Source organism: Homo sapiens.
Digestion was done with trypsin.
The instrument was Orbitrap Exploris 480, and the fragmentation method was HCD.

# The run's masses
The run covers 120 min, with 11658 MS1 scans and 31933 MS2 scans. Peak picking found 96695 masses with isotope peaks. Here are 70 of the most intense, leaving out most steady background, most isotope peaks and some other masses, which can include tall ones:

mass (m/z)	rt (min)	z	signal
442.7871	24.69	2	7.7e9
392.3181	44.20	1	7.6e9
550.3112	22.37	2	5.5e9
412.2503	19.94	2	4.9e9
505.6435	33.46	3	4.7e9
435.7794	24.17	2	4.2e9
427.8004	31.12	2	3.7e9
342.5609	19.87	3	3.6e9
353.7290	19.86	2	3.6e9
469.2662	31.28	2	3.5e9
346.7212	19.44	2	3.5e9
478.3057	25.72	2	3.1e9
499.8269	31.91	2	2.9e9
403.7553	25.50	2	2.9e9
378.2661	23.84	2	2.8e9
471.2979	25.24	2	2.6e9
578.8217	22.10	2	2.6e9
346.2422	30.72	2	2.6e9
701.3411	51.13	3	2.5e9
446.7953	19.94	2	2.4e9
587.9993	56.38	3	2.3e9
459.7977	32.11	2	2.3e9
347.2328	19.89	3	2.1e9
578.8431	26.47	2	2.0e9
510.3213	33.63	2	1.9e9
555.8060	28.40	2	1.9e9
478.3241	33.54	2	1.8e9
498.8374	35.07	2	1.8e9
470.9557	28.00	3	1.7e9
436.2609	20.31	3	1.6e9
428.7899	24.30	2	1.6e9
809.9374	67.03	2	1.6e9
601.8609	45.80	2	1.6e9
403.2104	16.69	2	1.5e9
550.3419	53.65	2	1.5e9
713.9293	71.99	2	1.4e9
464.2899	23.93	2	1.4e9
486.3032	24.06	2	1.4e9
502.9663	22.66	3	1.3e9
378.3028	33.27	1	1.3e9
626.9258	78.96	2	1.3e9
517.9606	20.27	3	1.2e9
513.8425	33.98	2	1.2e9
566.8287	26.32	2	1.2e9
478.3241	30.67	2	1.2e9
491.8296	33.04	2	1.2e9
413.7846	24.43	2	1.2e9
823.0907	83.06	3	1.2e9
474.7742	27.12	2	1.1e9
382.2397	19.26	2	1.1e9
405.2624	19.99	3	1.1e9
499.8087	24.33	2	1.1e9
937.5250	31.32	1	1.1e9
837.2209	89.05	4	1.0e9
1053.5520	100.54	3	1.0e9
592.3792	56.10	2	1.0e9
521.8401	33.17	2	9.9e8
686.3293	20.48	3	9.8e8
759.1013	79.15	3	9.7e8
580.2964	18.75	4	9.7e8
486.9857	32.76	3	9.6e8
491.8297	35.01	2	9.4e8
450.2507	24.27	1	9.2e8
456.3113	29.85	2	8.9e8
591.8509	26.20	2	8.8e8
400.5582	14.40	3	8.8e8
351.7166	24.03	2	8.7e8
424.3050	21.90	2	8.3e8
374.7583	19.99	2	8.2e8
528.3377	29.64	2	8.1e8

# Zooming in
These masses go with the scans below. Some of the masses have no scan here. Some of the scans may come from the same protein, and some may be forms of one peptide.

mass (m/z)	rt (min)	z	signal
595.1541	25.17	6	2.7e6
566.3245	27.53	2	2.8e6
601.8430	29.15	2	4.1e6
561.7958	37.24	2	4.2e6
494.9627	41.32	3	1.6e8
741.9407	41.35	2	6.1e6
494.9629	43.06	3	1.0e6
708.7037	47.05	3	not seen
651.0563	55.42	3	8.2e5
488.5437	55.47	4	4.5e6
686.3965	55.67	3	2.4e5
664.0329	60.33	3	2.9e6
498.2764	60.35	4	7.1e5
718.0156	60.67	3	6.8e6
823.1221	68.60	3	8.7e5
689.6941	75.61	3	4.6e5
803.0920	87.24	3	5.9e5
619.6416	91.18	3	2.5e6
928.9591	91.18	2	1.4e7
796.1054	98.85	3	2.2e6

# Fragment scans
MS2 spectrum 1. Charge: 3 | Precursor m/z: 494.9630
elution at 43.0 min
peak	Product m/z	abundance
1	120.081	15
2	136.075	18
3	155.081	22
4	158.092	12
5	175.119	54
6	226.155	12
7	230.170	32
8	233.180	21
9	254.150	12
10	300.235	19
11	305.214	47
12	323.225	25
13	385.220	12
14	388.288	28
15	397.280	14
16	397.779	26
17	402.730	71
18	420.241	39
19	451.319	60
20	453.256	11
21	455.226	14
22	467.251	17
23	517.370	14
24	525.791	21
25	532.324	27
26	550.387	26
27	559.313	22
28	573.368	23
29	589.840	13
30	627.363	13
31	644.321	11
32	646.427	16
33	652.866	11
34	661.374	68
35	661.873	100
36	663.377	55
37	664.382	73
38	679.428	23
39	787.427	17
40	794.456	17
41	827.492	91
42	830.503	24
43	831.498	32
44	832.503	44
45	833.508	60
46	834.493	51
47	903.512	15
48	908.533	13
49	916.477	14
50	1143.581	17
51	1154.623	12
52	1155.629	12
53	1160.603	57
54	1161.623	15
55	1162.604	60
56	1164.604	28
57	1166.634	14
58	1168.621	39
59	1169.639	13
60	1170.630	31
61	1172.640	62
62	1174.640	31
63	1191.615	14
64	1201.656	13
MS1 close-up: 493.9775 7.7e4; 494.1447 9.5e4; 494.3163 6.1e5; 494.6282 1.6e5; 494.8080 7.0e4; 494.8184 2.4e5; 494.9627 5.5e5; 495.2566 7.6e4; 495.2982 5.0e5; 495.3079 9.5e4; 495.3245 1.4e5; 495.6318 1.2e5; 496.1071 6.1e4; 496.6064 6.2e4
Fragment assignments: 451.319 is y1+, 550.387 is y2+, 679.428 is y3+, 794.456 is y4+, 532.324 is y6++, 420.241 is b1+, 402.730 is b4++, 467.251 is b5++, 559.313 is b2-NH3+, 787.427 is b4-NH3+, 305.214 is intact tag
Match: [TMTpro]-DRLDEVK[TMTpro]
Assignment confidence: 0.98
Protein: Apolipoprotein E (APOE, P02649)

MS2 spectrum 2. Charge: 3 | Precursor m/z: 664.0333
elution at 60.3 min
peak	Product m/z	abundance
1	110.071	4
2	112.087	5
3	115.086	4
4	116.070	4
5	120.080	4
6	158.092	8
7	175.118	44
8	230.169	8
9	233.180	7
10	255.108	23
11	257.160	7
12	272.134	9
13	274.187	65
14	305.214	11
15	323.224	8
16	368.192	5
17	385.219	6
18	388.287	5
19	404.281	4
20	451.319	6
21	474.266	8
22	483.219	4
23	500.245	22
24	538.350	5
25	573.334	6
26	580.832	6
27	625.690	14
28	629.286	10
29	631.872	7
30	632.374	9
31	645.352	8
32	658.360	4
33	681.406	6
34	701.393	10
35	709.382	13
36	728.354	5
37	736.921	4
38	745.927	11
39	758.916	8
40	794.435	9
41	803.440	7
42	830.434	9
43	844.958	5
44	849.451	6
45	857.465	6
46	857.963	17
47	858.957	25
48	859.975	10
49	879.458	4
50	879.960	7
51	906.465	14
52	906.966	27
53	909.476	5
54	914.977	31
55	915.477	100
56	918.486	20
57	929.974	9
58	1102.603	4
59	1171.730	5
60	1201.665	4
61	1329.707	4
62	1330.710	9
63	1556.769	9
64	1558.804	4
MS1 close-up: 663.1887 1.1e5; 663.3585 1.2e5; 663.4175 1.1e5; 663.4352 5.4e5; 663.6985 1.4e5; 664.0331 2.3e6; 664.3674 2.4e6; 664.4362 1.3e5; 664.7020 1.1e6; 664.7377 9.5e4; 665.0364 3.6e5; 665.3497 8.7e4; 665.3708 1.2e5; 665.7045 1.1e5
Fragment assignments: 175.118 is y1+, 274.187 is y2+, 474.266 is y4+, 573.334 is y5+, 701.393 is y6+, 830.434 is y7+, 631.872 is y8++, 681.406 is y9++, 745.927 is y10++, 803.440 is y11++, 859.975 is y12++, 625.690 is y13+++, 272.134 is b2+, 385.219 is b3+, 500.245 is b4+, 629.286 is b5+, 728.354 is b6+, 580.832 is b7++, 645.352 is b8++, 709.382 is b9++, 758.916 is b10++, 794.435 is b11++, 858.957 is b12++, 158.092 is y1-NH3+, 257.160 is y2-NH3+, 736.921 is y10-H2O++, 255.108 is b2-NH3+, 368.192 is b3-NH3+, 483.219 is b4-NH3+, 658.360 is prec-NH3+++, 112.087 is R-NH3 immonium, 305.214 is intact tag, 632.374 is y8++ isotope
Match: DRLDEVK[TMTpro]EQVAEVR
Assignment confidence: 0.99
Protein: Apolipoprotein E (APOE, P02649)

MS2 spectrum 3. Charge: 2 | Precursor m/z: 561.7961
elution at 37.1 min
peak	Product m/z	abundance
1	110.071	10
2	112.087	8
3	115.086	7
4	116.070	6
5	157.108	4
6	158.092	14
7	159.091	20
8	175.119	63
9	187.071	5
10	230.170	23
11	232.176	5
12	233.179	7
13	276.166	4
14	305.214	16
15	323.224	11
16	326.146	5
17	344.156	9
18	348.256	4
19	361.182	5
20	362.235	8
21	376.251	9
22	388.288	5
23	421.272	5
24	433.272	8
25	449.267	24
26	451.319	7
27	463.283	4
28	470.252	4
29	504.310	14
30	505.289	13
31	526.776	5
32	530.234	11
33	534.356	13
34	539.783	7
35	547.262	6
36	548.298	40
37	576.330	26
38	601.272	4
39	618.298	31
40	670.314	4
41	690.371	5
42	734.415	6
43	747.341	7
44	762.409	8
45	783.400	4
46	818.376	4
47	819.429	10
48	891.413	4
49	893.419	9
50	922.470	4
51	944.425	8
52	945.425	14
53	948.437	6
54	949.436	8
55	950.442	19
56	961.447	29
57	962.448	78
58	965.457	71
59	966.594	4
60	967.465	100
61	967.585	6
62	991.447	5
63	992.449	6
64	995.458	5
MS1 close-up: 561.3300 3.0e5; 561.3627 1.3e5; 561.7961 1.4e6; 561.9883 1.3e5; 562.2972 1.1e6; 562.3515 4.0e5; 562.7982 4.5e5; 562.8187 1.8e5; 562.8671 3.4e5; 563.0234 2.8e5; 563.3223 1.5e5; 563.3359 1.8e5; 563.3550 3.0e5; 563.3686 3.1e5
Fragment assignments: 175.119 is y1+, 361.182 is y3+, 547.262 is y4+, 618.298 is y5+, 747.341 is y6+, 376.251 is b1+, 505.289 is b2+, 576.330 is b3+, 762.409 is b4+, 819.429 is b5+, 157.108 is y1-H2O+, 158.092 is y1-NH3+, 344.156 is y3-NH3+, 530.234 is y4-NH3+, 601.272 is y5-NH3+, 348.256 is a1+, 734.415 is a4+, 112.087 is R-NH3 immonium, 159.091 is W immonium, 305.214 is intact tag
Match: [TMTpro]-AQ[Deamidated]AWGER
Assignment confidence: 0.99
Protein: Apolipoprotein E (APOE, P02649)

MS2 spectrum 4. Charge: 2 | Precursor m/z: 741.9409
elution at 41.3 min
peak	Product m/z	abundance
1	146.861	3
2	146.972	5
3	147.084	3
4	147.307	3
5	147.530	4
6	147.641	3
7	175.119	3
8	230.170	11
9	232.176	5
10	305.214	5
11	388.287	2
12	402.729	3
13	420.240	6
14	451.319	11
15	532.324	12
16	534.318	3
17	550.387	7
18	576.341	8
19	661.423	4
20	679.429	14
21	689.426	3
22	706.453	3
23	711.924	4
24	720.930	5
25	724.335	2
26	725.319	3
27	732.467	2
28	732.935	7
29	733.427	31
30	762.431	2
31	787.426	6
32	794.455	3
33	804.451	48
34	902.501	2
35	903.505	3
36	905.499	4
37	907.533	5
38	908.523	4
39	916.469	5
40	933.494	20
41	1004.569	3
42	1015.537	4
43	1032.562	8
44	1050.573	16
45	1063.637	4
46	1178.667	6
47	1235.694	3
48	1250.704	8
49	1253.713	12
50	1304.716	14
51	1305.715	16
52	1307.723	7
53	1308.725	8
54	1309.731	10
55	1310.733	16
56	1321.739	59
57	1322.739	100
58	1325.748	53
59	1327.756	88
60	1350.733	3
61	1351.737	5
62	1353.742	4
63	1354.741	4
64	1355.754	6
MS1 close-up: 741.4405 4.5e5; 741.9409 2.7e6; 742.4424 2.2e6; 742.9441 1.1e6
The same neutral mass as scan 1, at another charge, but 2 min earlier. Recurring here: that scan's b1+, b4++, y1+, y2+, y3+, y4+ and y6++.
Fragment assignments: 451.319 is y1+, 550.387 is y2+, 679.429 is y3+, 794.455 is y4+, 907.533 is y5+, 1063.637 is y6+, 532.324 is y6++, 420.240 is b1+, 576.341 is b2+, 689.426 is b3+, 804.451 is b4+, 402.729 is b4++, 933.494 is b5+, 1032.562 is b6+, 787.426 is b4-NH3+, 916.469 is b5-NH3+, 1015.537 is b6-NH3+, 661.423 is a3+, 905.499 is a5+, 1004.569 is a6+, 732.935 is prec-H2O++, 733.427 is prec-NH3++, 305.214 is intact tag
Match: [TMTpro]-DRLDEVK[TMTpro]
Assignment confidence: 0.99
Protein: Apolipoprotein E (APOE, P02649)

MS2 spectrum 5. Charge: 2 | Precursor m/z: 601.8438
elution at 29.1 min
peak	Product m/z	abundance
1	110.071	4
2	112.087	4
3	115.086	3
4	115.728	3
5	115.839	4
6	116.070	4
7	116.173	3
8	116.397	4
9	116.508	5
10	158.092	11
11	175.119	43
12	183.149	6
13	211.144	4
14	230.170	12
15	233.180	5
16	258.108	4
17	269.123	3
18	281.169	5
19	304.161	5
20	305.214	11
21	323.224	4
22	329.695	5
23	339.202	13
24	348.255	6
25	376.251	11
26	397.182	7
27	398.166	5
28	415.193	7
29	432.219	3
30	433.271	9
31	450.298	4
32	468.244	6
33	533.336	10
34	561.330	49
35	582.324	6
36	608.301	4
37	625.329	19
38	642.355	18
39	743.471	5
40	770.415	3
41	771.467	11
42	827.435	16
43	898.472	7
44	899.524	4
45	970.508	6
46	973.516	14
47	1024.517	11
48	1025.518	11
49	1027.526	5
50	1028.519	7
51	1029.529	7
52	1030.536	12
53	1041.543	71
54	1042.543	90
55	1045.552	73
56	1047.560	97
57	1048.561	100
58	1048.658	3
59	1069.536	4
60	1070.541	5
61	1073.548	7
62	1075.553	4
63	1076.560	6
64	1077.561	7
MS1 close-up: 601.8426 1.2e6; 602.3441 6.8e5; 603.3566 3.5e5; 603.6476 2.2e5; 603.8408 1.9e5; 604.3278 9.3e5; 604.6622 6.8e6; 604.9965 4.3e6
Fragment assignments: 175.119 is y1+, 304.161 is y2+, 432.219 is y3+, 642.355 is y5+, 770.415 is y6+, 827.435 is y7+, 376.251 is b1+, 433.271 is b2+, 561.330 is b3+, 771.467 is b5+, 899.524 is b6+, 158.092 is y1-NH3+, 415.193 is y3-NH3+, 625.329 is y5-NH3+, 348.255 is a1+, 533.336 is a3+, 743.471 is a5+, 339.202 is internal QPL, 468.244 is internal PLQE, 112.087 is R-NH3 immonium, 305.214 is intact tag
Match: [TMTpro]-AGQPLQER
Assignment confidence: 0.99
Protein: Apolipoprotein E (APOE, P02649)

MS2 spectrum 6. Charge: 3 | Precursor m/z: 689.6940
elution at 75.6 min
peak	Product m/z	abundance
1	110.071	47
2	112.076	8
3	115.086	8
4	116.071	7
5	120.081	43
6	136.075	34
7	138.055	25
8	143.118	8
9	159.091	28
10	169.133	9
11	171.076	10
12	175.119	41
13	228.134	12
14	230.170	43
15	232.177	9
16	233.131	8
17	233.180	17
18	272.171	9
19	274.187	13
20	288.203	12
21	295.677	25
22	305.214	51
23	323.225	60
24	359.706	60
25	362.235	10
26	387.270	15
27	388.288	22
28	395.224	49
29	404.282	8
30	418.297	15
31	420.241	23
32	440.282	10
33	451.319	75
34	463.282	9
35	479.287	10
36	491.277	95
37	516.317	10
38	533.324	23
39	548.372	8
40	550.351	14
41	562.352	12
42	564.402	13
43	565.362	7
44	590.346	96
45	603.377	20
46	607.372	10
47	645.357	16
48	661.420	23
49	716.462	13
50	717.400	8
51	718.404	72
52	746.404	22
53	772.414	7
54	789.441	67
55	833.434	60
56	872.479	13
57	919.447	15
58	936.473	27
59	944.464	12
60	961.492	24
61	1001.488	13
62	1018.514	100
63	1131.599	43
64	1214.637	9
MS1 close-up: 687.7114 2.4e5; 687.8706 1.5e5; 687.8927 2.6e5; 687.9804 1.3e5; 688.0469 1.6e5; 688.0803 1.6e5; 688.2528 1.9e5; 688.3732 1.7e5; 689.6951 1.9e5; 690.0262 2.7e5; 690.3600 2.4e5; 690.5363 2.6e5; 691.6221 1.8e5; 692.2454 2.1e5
Fragment assignments: 274.187 is y2+, 387.270 is y3+, 516.317 is y4+, 645.357 is y5+, 746.404 is y6+, 833.434 is y7+, 961.492 is y8+, 1018.514 is y9+, 1131.599 is y10+, 362.235 is b1+, 491.277 is b2+, 590.346 is b3+, 718.404 is b4+, 789.441 is b5+, 936.473 is b6+, 944.464 is y8-NH3+, 1001.488 is y9-NH3+, 1214.637 is y11-CH4SO+, 772.414 is b5-NH3+, 872.479 is b6-CH4SO+, 919.447 is b6-NH3+, 463.282 is a2+, 562.352 is a3+, 228.134 is internal VQ, 305.214 is intact tag
Match: [TMTpro]-GEVQAM[Oxidation]LGQSTEELRV
Assignment confidence: 0.99
Protein: Apolipoprotein E (APOE, P02649)

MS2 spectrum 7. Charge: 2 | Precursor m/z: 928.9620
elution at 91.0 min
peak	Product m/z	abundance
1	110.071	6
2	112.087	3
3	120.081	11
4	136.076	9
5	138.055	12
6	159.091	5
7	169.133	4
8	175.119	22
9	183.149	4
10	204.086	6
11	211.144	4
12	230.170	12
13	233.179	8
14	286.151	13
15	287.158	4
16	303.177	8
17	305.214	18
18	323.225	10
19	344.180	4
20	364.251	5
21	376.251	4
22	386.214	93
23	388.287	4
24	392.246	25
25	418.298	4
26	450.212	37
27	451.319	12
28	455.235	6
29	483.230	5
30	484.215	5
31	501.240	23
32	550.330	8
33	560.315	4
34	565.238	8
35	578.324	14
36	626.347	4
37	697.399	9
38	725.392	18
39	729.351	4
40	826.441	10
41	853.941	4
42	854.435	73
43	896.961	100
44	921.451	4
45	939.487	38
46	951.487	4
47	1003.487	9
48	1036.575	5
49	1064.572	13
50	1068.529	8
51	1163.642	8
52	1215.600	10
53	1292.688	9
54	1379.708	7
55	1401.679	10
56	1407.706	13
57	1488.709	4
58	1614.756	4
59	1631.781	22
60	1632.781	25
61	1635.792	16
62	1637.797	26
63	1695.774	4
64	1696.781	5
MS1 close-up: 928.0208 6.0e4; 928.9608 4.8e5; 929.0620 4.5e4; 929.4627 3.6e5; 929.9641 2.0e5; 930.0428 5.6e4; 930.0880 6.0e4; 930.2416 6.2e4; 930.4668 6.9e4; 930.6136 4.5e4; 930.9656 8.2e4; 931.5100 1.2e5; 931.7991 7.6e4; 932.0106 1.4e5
Fragment assignments: 175.119 is y1+, 303.177 is y2+, 450.212 is y3+, 565.238 is y4+, 1003.487 is y8+, 392.246 is b1+, 578.324 is b2+, 725.392 is b3+, 854.435 is b4+, 951.487 is b5+, 1064.572 is b6+, 1163.642 is b7+, 1292.688 is b8+, 1407.706 is b9+, 286.151 is y2-NH3+, 386.214 is y3-CH4SO+, 501.240 is y4-CH4SO+, 729.351 is y6-CH4SO+, 939.487 is y8-CH4SO+, 1068.529 is y9-CH4SO+, 1215.600 is y10-CH4SO+, 1401.679 is y11-CH4SO+, 560.315 is b2-H2O+, 364.251 is a1+, 550.330 is a2+, 697.399 is a3+, 826.441 is a4+, 1036.575 is a6+, 1379.708 is a9+, 896.961 is prec-CH4SO++, 112.087 is R-NH3 immonium, 120.081 is F immonium, 159.091 is W immonium, 305.214 is intact tag
Match: [TMTpro]-SWFEPLVEDM[Oxidation]QR
Assignment confidence: 0.99
Protein: Apolipoprotein E (APOE, P02649)

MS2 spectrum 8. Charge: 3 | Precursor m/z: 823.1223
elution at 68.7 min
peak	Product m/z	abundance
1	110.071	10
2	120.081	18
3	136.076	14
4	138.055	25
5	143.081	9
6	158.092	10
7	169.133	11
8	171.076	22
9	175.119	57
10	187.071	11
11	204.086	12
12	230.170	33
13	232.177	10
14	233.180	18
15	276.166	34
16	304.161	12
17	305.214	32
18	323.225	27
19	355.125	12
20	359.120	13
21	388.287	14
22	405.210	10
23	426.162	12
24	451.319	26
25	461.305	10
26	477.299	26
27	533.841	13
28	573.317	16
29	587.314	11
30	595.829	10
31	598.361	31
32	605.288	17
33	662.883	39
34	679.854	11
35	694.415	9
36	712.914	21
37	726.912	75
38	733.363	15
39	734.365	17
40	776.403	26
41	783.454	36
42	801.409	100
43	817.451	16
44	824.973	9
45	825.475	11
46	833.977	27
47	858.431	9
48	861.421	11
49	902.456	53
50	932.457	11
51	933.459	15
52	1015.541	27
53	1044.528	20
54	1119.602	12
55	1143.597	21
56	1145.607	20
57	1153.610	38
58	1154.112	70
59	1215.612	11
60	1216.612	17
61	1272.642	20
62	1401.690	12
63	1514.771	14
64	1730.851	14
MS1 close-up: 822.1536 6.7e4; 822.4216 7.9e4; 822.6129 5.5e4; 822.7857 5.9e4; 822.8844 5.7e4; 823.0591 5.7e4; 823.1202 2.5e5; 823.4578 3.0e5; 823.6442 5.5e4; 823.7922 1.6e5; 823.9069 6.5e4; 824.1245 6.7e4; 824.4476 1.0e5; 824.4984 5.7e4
Fragment assignments: 175.119 is y1+, 276.166 is y2+, 405.210 is y3+, 605.288 is y5+, 801.409 is y7+, 902.456 is y8+, 1015.541 is y9+, 1143.597 is y10+, 1272.642 is y11+, 1401.690 is y12+, 1514.771 is y13+, 1730.851 is y15+, 477.299 is b3++, 533.841 is b4++, 598.361 is b5++, 662.883 is b6++, 726.912 is b7++, 783.454 is b8++, 833.977 is b9++, 158.092 is y1-NH3+, 824.973 is b9-H2O++, 817.451 is prec-NH3+++, 305.214 is intact tag, 825.475 is b9-H2O++ isotope
Match: [TMTpro]-K[TMTpro]SELEEQLTPVAEETR
Assignment confidence: 0.99
Protein: Apolipoprotein E (APOE, P02649)

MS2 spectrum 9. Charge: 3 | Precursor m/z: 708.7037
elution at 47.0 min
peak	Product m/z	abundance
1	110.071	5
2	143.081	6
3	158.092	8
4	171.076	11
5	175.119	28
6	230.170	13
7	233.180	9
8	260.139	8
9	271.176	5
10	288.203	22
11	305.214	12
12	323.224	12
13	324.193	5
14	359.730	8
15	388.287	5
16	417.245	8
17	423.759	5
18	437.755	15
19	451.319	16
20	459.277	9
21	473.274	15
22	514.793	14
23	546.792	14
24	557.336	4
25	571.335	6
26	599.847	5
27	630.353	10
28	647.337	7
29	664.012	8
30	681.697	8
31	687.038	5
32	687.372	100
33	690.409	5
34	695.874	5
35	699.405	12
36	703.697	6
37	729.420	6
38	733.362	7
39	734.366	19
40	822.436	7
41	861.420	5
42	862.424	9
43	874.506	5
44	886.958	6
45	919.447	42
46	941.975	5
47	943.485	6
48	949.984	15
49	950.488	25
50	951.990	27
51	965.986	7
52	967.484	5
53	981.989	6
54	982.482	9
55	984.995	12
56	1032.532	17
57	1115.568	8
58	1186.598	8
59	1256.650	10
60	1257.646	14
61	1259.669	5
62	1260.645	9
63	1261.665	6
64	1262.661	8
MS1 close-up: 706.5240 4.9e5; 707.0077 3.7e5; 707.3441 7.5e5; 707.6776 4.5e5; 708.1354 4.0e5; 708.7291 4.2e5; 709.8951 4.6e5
Fragment assignments: 175.119 is y1+, 288.203 is y2+, 417.245 is y3+, 647.337 is y5+, 734.366 is y6+, 862.424 is y7+, 919.447 is y8+, 1032.532 is y9+, 324.193 is b3++, 874.506 is b5+, 437.755 is b5++, 473.274 is b6++, 546.792 is b7++, 695.874 is b10++, 158.092 is y1-NH3+, 271.176 is y2-NH3+, 1115.568 is y10-CH4SO+, 1186.598 is y11-CH4SO+, 630.353 is b3-NH3+, 729.420 is b4-NH3+, 687.372 is prec-CH4SO+++, 305.214 is intact tag
Match: [TMTpro]-RGEVQAM[Oxidation]LGQSTEELR
Assignment confidence: 0.99
Protein: Apolipoprotein E (APOE, P02649)

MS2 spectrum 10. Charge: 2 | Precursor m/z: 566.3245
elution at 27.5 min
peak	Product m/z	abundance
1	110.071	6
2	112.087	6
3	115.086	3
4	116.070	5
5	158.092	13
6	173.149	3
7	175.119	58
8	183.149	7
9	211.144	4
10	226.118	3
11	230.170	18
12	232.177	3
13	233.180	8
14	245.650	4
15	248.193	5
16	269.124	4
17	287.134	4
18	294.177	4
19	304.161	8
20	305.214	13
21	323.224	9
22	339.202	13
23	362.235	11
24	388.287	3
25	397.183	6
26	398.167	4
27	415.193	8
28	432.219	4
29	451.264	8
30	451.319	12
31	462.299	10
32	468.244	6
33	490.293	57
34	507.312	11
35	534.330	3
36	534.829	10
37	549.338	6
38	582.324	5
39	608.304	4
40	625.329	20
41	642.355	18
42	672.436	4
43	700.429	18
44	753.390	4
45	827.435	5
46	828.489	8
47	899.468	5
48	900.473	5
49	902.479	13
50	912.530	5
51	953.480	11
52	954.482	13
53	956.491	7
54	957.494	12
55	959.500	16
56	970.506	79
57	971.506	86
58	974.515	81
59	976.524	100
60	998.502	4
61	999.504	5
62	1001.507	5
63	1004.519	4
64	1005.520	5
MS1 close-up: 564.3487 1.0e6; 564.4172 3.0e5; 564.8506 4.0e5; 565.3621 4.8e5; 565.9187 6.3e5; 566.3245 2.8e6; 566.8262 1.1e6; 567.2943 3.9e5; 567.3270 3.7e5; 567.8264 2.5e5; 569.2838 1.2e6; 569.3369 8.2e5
Compared with scan 5, the neutral mass is about 71.04 Da lighter. Shared peaks include scan 5's y1+, y2+, y3+ and y5+. Moved by the same mass: that scan's b2+ to 362.235 (b1+ here), b3+ to 490.293 (b2+ here), b5+ to 700.429 (b4+ here), b6+ to 828.489 (b5+ here).
Fragment assignments: 175.119 is y1+, 304.161 is y2+, 432.219 is y3+, 642.355 is y5+, 362.235 is b1+, 490.293 is b2+, 700.429 is b4+, 828.489 is b5+, 158.092 is y1-NH3+, 287.134 is y2-NH3+, 415.193 is y3-NH3+, 625.329 is y5-NH3+, 753.390 is y6-NH3+, 462.299 is a2+, 672.436 is a4+, 339.202 is internal QPL, 468.244 is internal PLQE, 112.087 is R-NH3 immonium, 305.214 is intact tag
Match: [TMTpro]-GQPLQER
Assignment confidence: 0.98
Protein: Apolipoprotein E (APOE, P02649)

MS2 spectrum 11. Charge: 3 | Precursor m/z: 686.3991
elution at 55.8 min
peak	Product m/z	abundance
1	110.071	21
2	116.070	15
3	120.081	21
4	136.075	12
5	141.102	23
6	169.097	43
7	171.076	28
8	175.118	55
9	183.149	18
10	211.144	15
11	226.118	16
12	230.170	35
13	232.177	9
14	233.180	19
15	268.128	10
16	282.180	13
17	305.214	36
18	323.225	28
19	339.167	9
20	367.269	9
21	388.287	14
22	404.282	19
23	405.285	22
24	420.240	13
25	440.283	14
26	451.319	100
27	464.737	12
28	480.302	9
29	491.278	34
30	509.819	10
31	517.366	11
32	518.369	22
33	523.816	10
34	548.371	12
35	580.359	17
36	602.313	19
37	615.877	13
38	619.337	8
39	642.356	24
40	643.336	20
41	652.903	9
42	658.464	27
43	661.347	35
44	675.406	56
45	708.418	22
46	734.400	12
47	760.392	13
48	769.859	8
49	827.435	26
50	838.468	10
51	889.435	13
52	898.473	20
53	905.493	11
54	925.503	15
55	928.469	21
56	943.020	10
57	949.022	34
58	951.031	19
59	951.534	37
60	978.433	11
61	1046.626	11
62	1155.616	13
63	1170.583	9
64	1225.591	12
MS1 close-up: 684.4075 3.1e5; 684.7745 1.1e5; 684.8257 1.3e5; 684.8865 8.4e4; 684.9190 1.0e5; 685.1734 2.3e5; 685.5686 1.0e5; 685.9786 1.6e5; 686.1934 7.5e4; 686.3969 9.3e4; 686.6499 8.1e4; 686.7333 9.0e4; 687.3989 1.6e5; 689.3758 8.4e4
Against scan 5, this peptide measures about 854.50 Da heavier. The peaks in common include that scan's y1+, y5+ and y7+.
Fragment assignments: 175.118 is y1+, 642.356 is y5+, 827.435 is y7+, 898.473 is y8+, 1155.616 is y11+, 404.282 is b1+, 480.302 is b7++, 1046.626 is b8+, 523.816 is b8++, 580.359 is b9++, 615.877 is b10++, 708.418 is b12++, 305.214 is intact tag
Match: [TMTpro]-VRAATVGSLAGQPLQER
Assignment confidence: 0.98
Protein: Apolipoprotein E (APOE, P02649)

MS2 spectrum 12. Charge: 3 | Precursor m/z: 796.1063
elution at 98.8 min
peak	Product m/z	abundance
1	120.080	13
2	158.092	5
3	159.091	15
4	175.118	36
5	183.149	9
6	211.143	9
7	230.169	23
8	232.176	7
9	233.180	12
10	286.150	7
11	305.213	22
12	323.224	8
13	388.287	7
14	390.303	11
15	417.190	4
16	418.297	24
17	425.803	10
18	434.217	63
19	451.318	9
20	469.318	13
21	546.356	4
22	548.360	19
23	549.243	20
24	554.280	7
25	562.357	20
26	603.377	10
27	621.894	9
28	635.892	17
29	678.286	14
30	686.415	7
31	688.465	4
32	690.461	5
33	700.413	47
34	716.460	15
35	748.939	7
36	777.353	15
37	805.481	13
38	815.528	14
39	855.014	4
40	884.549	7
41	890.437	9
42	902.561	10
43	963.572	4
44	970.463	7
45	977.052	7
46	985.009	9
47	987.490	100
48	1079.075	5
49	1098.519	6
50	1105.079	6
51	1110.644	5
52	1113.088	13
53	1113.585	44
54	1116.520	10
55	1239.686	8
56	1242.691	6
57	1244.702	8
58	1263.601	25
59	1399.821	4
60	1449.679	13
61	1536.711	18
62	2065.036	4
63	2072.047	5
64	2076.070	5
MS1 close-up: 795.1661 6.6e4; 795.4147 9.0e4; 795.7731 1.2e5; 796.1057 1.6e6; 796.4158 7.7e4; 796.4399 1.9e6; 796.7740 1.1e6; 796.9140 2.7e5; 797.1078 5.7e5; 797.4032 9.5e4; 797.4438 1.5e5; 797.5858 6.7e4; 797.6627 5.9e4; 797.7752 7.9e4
Fragment assignments: 175.118 is y1+, 434.217 is y3+, 549.243 is y4+, 678.286 is y5+, 777.353 is y6+, 890.437 is y7+, 987.490 is y8+, 1263.601 is y10+, 1449.679 is y11+, 1536.711 is y12+, 985.009 is y13++, 418.297 is b1+, 425.803 is b2++, 469.318 is b3++, 562.357 is b4++, 635.892 is b5++, 1399.821 is b6+, 700.413 is b6++, 748.939 is b7++, 805.481 is b8++, 855.014 is b9++, 977.052 is b11++, 158.092 is y1-NH3+, 286.150 is y2-NH3+, 417.190 is y3-NH3+, 970.463 is y8-NH3+, 1098.519 is y9-H2O+, 390.303 is a1+, 183.149 is internal PL-CO, 211.143 is internal PL, 554.280 is internal PLVED, 120.080 is F immonium, 159.091 is W immonium, 305.213 is intact tag
Match: [TMTpro]-LK[TMTpro]SWFEPLVEDMQR
Assignment confidence: 0.99
Protein: Apolipoprotein E (APOE, P02649)

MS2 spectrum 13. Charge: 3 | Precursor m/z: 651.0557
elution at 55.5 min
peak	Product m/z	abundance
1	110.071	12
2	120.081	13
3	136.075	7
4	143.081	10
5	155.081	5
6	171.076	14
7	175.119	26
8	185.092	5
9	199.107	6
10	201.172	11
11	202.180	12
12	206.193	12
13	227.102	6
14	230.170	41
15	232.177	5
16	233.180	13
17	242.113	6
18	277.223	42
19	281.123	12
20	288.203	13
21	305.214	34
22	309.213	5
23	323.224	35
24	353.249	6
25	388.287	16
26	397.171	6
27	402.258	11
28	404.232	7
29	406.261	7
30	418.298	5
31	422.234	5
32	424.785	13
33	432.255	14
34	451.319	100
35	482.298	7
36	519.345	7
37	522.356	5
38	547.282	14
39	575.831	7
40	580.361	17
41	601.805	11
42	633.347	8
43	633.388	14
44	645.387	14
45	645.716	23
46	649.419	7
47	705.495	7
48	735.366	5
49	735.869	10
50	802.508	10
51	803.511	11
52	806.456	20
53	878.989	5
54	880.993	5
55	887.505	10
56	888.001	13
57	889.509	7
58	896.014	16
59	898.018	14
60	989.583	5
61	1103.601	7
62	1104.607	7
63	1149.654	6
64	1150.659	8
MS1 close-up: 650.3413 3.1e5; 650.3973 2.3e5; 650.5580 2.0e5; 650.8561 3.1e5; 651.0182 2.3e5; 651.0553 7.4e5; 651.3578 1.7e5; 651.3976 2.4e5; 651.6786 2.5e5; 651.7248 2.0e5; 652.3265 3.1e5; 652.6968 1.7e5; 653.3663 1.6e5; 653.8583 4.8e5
Fragment assignments: 175.119 is y1+, 424.785 is y4++, 482.298 is y5++, 1149.654 is y7+, 422.234 is y8+++, 418.298 is b1+, 802.508 is b4+, 1103.601 is b7+, 645.387 is prec-NH3+++, 305.214 is intact tag, 645.716 is prec-NH3+++ isotope, 1104.607 is b7+ isotope, 1150.659 is y7+ isotope
Match: [TMTpro]-LLRDADDLQK[TMTpro]R
Assignment confidence: 0.90
Protein: Apolipoprotein E (APOE, P02649)

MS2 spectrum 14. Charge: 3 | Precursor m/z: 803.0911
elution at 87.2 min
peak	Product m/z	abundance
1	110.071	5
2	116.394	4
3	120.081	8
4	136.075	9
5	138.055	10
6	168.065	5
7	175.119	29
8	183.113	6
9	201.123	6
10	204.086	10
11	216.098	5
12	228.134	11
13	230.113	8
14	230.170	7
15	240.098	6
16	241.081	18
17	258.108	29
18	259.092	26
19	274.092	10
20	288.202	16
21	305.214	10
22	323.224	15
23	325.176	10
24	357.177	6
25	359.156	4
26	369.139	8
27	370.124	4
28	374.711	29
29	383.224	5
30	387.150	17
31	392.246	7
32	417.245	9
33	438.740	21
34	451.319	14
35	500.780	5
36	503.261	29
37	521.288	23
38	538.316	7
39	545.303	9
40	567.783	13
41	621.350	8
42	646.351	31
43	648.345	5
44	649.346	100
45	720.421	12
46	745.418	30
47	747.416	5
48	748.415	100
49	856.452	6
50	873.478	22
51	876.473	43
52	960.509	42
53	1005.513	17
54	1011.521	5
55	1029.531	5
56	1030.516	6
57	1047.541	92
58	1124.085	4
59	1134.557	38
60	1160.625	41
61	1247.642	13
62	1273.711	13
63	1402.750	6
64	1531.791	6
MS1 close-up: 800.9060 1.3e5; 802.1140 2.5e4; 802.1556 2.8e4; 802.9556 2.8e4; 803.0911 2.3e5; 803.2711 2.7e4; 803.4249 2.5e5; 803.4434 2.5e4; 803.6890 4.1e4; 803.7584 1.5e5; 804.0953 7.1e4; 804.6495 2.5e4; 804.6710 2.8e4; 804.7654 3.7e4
Fragment assignments: 175.119 is y1+, 288.202 is y2+, 417.245 is y3+, 545.303 is y4+, 646.351 is y5+, 745.418 is y6+, 873.478 is y7+, 960.509 is y8+, 1047.541 is y9+, 1160.625 is y10+, 1273.711 is y11+, 1402.750 is y12+, 1531.791 is y13+, 392.246 is b1+, 521.288 is b2+, 649.346 is b3+, 748.415 is b4+, 876.473 is b5+, 1005.513 is b6+, 1134.557 is b7+, 1247.642 is b8+, 856.452 is y7-NH3+, 1029.531 is y9-H2O+, 1030.516 is y9-NH3+, 621.350 is a3+, 720.421 is a4+, 183.113 is internal LS-H2O, 201.123 is internal LS, 216.098 is internal SQ, 228.134 is internal QV, 230.113 is internal TQ, 240.098 is internal EQ-H2O, 241.081 is internal EE-H2O, 258.108 is internal EQ, 259.092 is internal EE, 357.177 is internal EQV, 359.156 is internal TQE, 369.139 is internal QEE-H2O, 387.150 is internal QEE, 305.214 is intact tag
Match: [TMTpro]-SEQVQEELLSSQVTQELR
Assignment confidence: 0.99
Protein: Apolipoprotein E (APOE, P02649)

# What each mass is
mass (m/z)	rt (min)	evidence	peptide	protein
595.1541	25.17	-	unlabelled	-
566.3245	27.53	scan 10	[TMTpro]-GQPLQER	APOE
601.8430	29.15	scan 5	[TMTpro]-AGQPLQER	APOE
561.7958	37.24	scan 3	[TMTpro]-AQ[Deamidated]AWGER	APOE
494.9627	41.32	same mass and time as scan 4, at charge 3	[TMTpro]-DRLDEVK[TMTpro]	APOE
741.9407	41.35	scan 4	[TMTpro]-DRLDEVK[TMTpro]	APOE
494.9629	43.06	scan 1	[TMTpro]-DRLDEVK[TMTpro]	APOE
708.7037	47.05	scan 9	[TMTpro]-RGEVQAM[Oxidation]LGQSTEELR	APOE
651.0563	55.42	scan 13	[TMTpro]-LLRDADDLQK[TMTpro]R	APOE
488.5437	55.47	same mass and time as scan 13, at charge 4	[TMTpro]-LLRDADDLQK[TMTpro]R	APOE
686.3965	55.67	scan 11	[TMTpro]-VRAATVGSLAGQPLQER	APOE
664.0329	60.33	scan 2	DRLDEVK[TMTpro]EQVAEVR	APOE
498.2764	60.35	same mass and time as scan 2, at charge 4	DRLDEVK[TMTpro]EQVAEVR	APOE
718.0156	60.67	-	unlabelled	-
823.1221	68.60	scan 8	[TMTpro]-K[TMTpro]SELEEQLTPVAEETR	APOE
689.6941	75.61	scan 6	[TMTpro]-GEVQAM[Oxidation]LGQSTEELRV	APOE
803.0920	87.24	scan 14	[TMTpro]-SEQVQEELLSSQVTQELR	APOE
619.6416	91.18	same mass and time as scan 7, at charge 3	[TMTpro]-SWFEPLVEDM[Oxidation]QR	APOE
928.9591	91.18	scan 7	[TMTpro]-SWFEPLVEDM[Oxidation]QR	APOE
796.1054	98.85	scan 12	[TMTpro]-LK[TMTpro]SWFEPLVEDMQR	APOE

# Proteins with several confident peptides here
- Scans 1, 2, 3, 4, 5, 6, 7, 8, 9, 10, 11, 12, 13 and 14: 13 peptides of Apolipoprotein E (APOE, P02649). These scans cover residues 62-79, 93-108, 137-153, 166-176, 208-231, 245-258 and 279-292 of its 317 residues.